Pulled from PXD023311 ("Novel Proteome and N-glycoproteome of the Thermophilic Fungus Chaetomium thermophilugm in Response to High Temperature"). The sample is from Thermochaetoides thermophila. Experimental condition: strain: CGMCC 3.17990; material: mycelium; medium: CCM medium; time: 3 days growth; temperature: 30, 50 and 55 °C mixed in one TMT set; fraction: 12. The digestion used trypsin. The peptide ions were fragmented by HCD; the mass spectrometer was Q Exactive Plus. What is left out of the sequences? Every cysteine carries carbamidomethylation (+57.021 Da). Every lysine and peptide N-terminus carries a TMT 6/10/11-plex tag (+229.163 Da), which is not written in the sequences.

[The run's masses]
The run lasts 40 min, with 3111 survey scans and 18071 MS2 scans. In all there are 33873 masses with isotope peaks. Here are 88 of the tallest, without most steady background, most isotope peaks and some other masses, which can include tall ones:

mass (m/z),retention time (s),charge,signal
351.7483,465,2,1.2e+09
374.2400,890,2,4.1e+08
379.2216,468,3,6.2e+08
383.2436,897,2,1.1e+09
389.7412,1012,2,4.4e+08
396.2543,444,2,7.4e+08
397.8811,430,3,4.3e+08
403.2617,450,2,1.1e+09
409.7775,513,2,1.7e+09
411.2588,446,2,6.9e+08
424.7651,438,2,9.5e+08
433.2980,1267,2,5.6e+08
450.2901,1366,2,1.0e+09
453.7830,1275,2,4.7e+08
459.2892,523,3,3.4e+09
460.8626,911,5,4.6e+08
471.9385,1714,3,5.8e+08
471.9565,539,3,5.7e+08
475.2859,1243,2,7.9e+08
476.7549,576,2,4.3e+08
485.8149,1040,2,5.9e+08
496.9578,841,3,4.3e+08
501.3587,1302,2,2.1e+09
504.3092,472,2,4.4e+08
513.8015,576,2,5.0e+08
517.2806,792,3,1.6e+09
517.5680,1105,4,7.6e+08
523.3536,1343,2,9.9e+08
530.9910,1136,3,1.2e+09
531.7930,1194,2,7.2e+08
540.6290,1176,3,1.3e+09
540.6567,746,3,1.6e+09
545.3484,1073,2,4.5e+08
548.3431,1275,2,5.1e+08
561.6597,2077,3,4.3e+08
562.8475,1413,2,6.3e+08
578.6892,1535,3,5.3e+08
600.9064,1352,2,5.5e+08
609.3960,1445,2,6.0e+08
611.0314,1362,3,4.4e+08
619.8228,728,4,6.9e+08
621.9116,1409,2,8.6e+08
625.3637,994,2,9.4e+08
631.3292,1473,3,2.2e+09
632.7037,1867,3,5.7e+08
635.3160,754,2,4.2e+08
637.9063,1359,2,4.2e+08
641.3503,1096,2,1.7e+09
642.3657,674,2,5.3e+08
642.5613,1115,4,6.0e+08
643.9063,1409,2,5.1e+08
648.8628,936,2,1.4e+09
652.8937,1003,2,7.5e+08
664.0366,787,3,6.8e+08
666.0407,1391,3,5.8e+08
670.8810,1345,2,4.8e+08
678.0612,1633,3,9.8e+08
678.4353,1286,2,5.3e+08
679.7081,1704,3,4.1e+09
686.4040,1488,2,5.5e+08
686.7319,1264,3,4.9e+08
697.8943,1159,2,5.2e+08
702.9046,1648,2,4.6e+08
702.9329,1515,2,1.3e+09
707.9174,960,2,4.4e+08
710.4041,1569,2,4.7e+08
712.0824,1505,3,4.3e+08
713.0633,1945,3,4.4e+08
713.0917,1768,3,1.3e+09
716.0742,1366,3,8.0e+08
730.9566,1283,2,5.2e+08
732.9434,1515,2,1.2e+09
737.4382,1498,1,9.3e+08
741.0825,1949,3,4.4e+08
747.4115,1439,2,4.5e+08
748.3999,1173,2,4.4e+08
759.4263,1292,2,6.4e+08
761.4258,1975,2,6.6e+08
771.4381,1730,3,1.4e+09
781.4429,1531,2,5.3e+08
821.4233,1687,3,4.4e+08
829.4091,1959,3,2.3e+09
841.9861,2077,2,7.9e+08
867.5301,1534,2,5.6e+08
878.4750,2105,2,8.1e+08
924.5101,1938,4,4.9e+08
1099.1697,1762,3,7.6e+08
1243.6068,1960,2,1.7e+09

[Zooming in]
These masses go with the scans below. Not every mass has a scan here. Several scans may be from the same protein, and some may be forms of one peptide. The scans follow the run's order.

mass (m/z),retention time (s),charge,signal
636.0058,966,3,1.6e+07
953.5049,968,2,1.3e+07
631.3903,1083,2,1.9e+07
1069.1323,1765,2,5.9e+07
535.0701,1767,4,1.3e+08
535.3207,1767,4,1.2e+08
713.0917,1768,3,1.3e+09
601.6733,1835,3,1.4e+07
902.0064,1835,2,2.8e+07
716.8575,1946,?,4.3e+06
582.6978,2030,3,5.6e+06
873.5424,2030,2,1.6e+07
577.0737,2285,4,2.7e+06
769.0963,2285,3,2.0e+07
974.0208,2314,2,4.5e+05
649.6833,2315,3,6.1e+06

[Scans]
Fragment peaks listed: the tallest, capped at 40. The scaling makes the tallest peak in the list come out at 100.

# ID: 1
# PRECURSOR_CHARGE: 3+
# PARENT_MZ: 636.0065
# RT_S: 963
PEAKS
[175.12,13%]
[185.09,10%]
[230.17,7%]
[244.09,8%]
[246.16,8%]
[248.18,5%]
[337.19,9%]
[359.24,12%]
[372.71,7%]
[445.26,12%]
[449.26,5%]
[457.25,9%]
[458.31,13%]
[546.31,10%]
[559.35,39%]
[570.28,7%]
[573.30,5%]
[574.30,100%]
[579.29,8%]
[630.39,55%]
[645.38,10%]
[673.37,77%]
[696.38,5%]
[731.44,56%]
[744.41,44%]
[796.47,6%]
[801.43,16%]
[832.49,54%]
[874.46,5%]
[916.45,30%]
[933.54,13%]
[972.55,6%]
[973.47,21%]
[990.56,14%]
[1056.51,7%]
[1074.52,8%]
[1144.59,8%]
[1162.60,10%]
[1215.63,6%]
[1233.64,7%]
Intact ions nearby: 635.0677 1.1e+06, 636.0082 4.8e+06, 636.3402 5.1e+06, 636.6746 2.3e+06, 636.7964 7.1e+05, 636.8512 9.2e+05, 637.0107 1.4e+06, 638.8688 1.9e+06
Best hit: TNEVAGDGTTTATVLAR
Match probability: 0.99
Other candidates: none
Explained peaks:
175.12  y1
230.17  whole tag
244.09  int(NE)
246.16  y2
359.24  y3
445.26  b2
458.31  y4
546.31  a3
559.35  y5
574.30  b3
630.39  y6
645.38  a4
673.37  b4
731.44  y7
744.41  b5
801.43  b6
832.49  y8
916.45  b7
933.54  y9
972.55  y10-H2O
973.47  b8
990.56  y10
1056.51  b9-H2O
1074.52  b9
1144.59  y12-H2O
1162.60  y12
1215.63  y13-H2O
1233.64  y13

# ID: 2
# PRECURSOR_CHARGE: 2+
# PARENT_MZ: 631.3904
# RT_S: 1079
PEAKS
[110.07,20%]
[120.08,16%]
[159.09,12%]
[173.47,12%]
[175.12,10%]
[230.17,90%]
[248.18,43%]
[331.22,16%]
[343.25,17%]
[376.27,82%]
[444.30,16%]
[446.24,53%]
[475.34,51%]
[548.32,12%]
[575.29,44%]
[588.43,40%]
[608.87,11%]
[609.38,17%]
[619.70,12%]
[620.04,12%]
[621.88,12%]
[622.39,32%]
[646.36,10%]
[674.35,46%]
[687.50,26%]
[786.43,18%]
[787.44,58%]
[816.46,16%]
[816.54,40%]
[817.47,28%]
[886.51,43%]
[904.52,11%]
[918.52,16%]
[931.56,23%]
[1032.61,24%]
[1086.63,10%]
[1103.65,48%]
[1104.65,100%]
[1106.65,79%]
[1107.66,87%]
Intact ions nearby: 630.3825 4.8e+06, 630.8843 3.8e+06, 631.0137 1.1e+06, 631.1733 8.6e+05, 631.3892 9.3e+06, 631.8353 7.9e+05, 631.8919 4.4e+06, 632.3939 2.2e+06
Best hit: TDEVLVK
Match probability: 0.99
Other candidates: none
Explained peaks:
230.17  whole tag
331.22  b1
376.27  y1
446.24  b2
475.34  y2
575.29  b3
588.43  y3
622.39  p-H2O++
646.36  a4
674.35  b4
687.50  y4
787.44  b5
816.54  y5
886.51  b6
931.56  y6

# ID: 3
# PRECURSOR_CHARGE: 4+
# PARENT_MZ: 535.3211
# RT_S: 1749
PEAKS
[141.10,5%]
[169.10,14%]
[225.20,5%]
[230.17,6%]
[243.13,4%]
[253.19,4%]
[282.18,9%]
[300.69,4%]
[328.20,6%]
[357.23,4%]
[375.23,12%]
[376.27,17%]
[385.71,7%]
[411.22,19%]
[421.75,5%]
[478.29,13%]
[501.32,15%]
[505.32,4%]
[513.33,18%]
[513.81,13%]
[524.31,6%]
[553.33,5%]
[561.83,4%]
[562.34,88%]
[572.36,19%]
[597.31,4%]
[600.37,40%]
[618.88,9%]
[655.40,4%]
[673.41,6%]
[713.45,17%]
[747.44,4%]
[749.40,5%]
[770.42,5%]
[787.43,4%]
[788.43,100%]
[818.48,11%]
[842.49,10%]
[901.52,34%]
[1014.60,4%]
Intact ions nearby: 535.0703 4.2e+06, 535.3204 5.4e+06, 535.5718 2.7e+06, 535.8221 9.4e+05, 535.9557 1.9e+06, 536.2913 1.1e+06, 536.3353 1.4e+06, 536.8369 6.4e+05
Best hit: ISAATDIIPALEISHK isolated at M+1
Match probability: 0.99
Other candidates: none
Explained peaks:
141.10  int(PA-CO)
169.10  int(PA)
230.17  whole tag
243.13  int(LE)
282.18  int(IPA)
300.69  y3++
357.23  y4++
375.23  y8+++
376.27  y1
411.22  int(PALE)
421.75  y5++
478.29  y6++
501.32  b3
513.33  y2
513.81  y7++
524.31  int(PALEI)
553.33  y8-H2O++
562.34  y8++
572.36  b4
600.37  y3
618.88  y9++
655.40  b5-H2O
673.41  b5
713.45  y4
770.42  b6-H2O
788.43  b6
842.49  y5
901.52  b7
1014.60  b8

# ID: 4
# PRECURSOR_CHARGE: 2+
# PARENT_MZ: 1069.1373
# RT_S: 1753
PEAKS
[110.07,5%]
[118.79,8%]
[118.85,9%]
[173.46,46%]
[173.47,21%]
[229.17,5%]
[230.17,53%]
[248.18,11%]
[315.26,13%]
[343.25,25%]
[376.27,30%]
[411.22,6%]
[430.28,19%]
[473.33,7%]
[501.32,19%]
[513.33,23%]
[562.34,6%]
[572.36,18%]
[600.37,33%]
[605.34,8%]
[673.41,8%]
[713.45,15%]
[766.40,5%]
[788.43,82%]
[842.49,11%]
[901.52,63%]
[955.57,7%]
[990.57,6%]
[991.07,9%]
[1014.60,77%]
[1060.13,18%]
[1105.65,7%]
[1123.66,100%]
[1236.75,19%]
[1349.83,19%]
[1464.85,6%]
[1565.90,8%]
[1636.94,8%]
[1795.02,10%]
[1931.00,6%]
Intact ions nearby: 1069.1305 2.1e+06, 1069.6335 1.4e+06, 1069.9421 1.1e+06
Best hit: ISAATDIIPALEISHK
Match probability: 0.99
Other candidates: none
Explained peaks:
110.07  imm. H
230.17  whole tag
315.26  a1
343.25  b1
376.27  y1
411.22  int(PALE)
430.28  b2
473.33  a3
501.32  b3
513.33  y2
562.34  y8++
572.36  b4
600.37  y3
673.41  b5
713.45  y4
788.43  b6
842.49  y5
901.52  b7
955.57  y6
1014.60  b8
1060.13  p-H2O++
1105.65  y8-H2O
1123.66  y8
1236.75  y9
1349.83  y10
1464.85  y11
1565.90  y12
1636.94  y13
1795.02  y15

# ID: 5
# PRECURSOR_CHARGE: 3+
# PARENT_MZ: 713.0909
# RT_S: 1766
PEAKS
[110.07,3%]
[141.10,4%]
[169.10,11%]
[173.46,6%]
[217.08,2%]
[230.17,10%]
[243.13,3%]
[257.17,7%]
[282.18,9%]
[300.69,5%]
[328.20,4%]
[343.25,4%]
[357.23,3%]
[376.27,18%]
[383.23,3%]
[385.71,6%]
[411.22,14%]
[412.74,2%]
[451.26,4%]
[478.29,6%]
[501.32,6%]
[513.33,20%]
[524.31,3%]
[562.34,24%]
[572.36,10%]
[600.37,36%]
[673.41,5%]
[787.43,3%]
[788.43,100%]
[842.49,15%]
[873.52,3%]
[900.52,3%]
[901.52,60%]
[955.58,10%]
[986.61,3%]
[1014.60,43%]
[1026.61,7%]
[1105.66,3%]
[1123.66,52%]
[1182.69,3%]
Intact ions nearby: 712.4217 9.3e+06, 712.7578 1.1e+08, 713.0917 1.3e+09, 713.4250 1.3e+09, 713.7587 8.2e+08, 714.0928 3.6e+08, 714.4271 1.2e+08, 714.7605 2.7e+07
The same neutral mass as scan 4, at another charge and at about the same time. Recurring here: that scan's b8, y1, y2, y3, y5, y6, y8 and y8++.
Best hit: ISAATDIIPALEISHK
Match probability: 0.99
Other candidates: none
Explained peaks:
110.07  imm. H
141.10  int(PA-CO)
169.10  int(PA)
217.08  int(TD)
230.17  whole tag
243.13  int(LE)
257.17  y2++
282.18  int(IPA)
300.69  y3++
343.25  b1
357.23  y4++
376.27  y1
411.22  int(PALE)
412.74  y5-H2O++
478.29  y6++
501.32  b3
513.33  y2
524.31  int(PALEI)
562.34  y8++
572.36  b4
600.37  y3
673.41  b5
788.43  b6
842.49  y5
873.52  a7
901.52  b7
955.58  y6
986.61  a8
1014.60  b8
1026.61  y7
1105.66  y8-H2O
1123.66  y8
1182.69  b10

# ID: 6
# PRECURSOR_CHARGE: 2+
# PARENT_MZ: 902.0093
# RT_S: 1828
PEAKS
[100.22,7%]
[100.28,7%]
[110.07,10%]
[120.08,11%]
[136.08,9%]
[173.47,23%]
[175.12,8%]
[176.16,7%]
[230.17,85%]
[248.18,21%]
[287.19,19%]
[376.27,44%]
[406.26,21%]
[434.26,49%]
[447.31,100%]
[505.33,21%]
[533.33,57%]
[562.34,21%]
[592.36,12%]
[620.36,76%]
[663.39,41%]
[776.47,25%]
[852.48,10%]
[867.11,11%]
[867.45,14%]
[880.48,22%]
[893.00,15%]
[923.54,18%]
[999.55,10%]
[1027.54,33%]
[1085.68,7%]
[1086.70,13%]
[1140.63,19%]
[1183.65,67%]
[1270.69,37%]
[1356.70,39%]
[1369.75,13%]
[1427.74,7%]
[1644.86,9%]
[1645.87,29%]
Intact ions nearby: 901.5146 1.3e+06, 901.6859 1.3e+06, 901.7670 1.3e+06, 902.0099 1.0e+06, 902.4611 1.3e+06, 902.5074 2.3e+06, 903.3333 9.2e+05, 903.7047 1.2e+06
Best hit: GFVSPYFITDAK
Match probability: 0.99
Other candidates: none
Explained peaks:
120.08  imm. F
136.08  imm. Y
230.17  whole tag
287.19  b1
376.27  y1
406.26  a2
434.26  b2
447.31  y2
505.33  a3
533.33  b3
562.34  y3
592.36  a4
620.36  b4
663.39  y4
776.47  y5
852.48  a6
880.48  b6
893.00  p-H2O++
923.54  y6
999.55  a7
1027.54  b7
1140.63  b8
1183.65  y8
1270.69  y9
1356.70  b10
1369.75  y10
1427.74  b11

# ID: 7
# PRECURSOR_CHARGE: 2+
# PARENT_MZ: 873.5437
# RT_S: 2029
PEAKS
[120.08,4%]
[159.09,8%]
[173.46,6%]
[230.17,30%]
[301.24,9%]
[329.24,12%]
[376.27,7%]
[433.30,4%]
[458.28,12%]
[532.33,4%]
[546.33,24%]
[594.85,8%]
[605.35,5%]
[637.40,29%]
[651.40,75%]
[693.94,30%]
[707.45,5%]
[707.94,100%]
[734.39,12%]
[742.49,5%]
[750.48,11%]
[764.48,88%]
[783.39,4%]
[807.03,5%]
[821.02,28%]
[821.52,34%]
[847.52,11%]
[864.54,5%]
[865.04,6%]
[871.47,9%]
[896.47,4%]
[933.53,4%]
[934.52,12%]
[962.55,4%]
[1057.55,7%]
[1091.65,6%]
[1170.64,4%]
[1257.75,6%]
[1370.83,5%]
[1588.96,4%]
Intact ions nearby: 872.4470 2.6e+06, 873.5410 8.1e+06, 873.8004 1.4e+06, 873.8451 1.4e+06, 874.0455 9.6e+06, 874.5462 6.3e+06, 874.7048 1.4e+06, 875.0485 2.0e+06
Best hit: VEFEKPLILLS
Match probability: 0.99
Other candidates: none
Explained peaks:
120.08  imm. F
230.17  whole tag
301.24  a1
329.24  b1
458.28  b2
546.33  b5++
594.85  b6++
605.35  b3
651.40  b7++
707.94  b8++
734.39  b4
764.48  b9++
821.02  b10++
821.52  b10++ isotope
864.54  p-H2O++
865.04  p-H2O++ isotope
1091.65  b5

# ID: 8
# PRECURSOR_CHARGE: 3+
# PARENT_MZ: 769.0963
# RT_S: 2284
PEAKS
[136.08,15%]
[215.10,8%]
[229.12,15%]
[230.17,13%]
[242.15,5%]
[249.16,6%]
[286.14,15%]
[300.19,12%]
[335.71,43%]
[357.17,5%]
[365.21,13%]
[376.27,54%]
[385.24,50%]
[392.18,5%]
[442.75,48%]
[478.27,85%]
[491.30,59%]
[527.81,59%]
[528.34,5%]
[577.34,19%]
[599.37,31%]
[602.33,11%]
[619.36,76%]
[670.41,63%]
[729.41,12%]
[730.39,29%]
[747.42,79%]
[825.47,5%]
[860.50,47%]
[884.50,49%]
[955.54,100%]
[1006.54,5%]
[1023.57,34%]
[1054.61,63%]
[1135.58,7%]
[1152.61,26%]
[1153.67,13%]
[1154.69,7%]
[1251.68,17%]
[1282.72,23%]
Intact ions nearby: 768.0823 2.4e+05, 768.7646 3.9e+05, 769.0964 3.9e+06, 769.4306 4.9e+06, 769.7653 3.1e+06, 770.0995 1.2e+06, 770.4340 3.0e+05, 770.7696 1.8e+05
Best hit: GIQAAVDAVVEYLQQN[Deamidated]K
Match probability: 0.99
Other candidates: none
Explained peaks:
136.08  imm. Y
215.10  int(VD)
229.12  int(VE)
230.17  whole tag
242.15  int(IQ)
286.14  int(AVD)
357.17  int(AAVD)
376.27  y1
392.18  int(VEY)
491.30  y2
528.34  b3
599.37  b4
602.33  y3-NH3
619.36  y3
670.41  b5
729.41  y4-H2O
730.39  y4-NH3
747.42  y4
860.50  y5
884.50  b7
955.54  b8
1006.54  y6-NH3
1023.57  y6
1054.61  b9
1135.58  y7-NH3
1152.61  y7
1153.67  b10
1251.68  y8
1282.72  b11

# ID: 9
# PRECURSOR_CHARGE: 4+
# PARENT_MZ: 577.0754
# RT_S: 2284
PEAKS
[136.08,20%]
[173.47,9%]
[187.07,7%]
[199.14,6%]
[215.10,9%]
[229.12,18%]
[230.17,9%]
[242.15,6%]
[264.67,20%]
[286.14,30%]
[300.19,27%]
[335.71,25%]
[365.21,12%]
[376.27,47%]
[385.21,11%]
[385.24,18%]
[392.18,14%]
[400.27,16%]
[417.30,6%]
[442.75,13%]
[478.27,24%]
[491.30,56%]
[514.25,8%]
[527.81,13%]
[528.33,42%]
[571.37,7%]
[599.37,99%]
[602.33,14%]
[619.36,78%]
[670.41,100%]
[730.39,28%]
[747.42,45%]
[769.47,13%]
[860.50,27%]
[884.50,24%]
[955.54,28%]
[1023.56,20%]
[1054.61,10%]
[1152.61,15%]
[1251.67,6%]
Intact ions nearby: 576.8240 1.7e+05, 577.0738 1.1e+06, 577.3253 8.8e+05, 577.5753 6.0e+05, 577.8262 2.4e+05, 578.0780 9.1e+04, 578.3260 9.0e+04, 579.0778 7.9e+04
Same neutral mass as scan 8, at another charge and at about the same time. Recurring here: scan 8's y1, y2, y3, y4, y5, y6, y7 and y8.
Best hit: GIQAAVDAVVEYLQQN[Deamidated]K
Match probability: 0.99
Other candidates: none
Explained peaks:
136.08  imm. Y
187.07  int(DA)
199.14  int(VV)
215.10  int(VD)
229.12  int(VE)
230.17  whole tag
242.15  int(IQ)
286.14  int(AVD)
376.27  y1
385.21  int(VDAV)
392.18  int(VEY)
400.27  b2
491.30  y2
528.33  b3
571.37  a4
599.37  b4
602.33  y3-NH3
619.36  y3
670.41  b5
730.39  y4-NH3
747.42  y4
769.47  b6
860.50  y5
884.50  b7
955.54  b8
1023.56  y6
1054.61  b9
1152.61  y7
1251.67  y8

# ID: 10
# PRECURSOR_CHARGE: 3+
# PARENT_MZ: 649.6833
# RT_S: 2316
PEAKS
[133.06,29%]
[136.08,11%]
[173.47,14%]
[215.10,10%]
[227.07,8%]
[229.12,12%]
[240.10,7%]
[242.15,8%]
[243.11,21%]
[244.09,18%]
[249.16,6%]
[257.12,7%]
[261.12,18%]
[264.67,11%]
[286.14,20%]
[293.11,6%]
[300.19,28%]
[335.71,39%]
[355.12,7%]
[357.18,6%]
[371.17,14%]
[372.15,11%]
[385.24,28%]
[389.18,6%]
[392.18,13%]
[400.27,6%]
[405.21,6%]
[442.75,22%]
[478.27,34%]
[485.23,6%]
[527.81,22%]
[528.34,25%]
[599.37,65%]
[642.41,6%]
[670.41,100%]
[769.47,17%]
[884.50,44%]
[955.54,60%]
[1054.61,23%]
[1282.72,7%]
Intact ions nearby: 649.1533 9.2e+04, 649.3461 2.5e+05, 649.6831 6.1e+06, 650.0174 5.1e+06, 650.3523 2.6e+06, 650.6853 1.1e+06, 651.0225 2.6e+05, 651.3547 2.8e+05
Compared with scan 8, this peptide measures about 358.24 Da lighter. Shared peaks include that scan's b3, b4, b5, b7, b8, b9 and b11. Shifted by that mass: that scan's y2 to 133.06 (y1 here), y3 to 261.12 (y2 here), y4 to 389.18 (y3 here).
Best hit: GIQAAVDAVVEYLQQN
Match probability: 0.99
Other candidates: none
Explained peaks:
133.06  y1
136.08  imm. Y
215.10  int(VD)
229.12  int(VE)
242.15  int(IQ)
243.11  y2-H2O
244.09  y2-NH3
257.12  int(QQ)
261.12  y2
286.14  int(AVD)
293.11  int(EY)
357.18  int(AAVD)
371.17  y3-H2O
372.15  y3-NH3
389.18  y3
392.18  int(VEY)
400.27  b2
405.21  int(YLQ)
485.23  y4-NH3
528.34  b3
599.37  b4
642.41  a5
670.41  b5
769.47  b6
884.50  b7
955.54  b8
1054.61  b9
1282.72  b11

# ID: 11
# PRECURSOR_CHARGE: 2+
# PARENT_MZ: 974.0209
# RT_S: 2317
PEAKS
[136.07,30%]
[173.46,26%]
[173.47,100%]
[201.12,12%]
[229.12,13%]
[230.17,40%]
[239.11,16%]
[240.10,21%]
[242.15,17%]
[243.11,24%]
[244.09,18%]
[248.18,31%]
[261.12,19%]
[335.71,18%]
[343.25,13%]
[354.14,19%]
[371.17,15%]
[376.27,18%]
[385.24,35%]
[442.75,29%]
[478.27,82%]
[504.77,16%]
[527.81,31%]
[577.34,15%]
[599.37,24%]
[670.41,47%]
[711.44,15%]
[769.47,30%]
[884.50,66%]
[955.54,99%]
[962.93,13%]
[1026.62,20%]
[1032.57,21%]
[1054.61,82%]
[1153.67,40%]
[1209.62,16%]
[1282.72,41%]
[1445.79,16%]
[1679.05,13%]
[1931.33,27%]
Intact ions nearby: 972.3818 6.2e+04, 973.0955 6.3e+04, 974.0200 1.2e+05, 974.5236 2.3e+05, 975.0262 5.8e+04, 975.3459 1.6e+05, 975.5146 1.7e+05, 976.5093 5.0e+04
Same neutral mass as scan 10, at another charge and at about the same time. The peaks in common include that scan's b4, b5, b6, b7, b8, b9, b11 and y2.
Best hit: GIQAAVDAVVEYLQQN
Match probability: 0.98
Other candidates: none
Explained peaks:
136.07  imm. Y
201.12  int(VE-CO)
229.12  int(VE)
230.17  whole tag
242.15  int(IQ)
243.11  y2-H2O
244.09  y2-NH3
261.12  y2
371.17  y3-H2O
599.37  b4
670.41  b5
769.47  b6
884.50  b7
955.54  b8
1026.62  a9
1054.61  b9
1153.67  b10
1282.72  b11
1445.79  b12

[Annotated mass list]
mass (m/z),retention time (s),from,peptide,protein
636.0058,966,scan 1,TNEVAGDGTTTATVLAR,Mitochondrial heat shock protein 60-like protein (G0RYB3)
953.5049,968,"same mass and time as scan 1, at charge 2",TNEVAGDGTTTATVLAR,Mitochondrial heat shock protein 60-like protein (G0RYB3)
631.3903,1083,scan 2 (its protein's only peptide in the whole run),TDEVLVK,N(6)-L-threonylcarbamoyladenine synthase (G0SGV8) (rests on one peptide)
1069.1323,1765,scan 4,ISAATDIIPALEISHK,Mitochondrial heat shock protein 60-like protein (G0RYB3)
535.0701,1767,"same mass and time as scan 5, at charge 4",ISAATDIIPALEISHK,Mitochondrial heat shock protein 60-like protein (G0RYB3)
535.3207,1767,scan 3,ISAATDIIPALEISHK isolated at M+1,Mitochondrial heat shock protein 60-like protein (G0RYB3)
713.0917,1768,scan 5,ISAATDIIPALEISHK,Mitochondrial heat shock protein 60-like protein (G0RYB3)
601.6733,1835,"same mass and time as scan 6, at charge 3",GFVSPYFITDAK,Mitochondrial heat shock protein 60-like protein (G0RYB3)
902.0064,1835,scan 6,GFVSPYFITDAK,Mitochondrial heat shock protein 60-like protein (G0RYB3)
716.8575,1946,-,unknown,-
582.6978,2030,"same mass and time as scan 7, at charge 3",VEFEKPLILLS,Mitochondrial heat shock protein 60-like protein (G0RYB3)
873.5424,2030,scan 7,VEFEKPLILLS,Mitochondrial heat shock protein 60-like protein (G0RYB3)
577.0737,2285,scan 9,GIQAAVDAVVEYLQQN[Deamidated]K,Mitochondrial heat shock protein 60-like protein (G0RYB3)
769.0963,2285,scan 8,GIQAAVDAVVEYLQQN[Deamidated]K,Mitochondrial heat shock protein 60-like protein (G0RYB3)
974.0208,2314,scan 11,GIQAAVDAVVEYLQQN,Mitochondrial heat shock protein 60-like protein (G0RYB3)
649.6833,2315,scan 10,GIQAAVDAVVEYLQQN,Mitochondrial heat shock protein 60-like protein (G0RYB3)

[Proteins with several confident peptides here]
- Scans 1, 3, 4, 5, 6, 7, 8, 9, 10 and 11: 6 peptides of Mitochondrial heat shock protein 60-like protein (CTHT_0006080, G0RYB3, Chaetomium thermophilum). These scans cover residues 107-123, 145-161, 224-235, 239-249 and 253-268 of its 575 residues.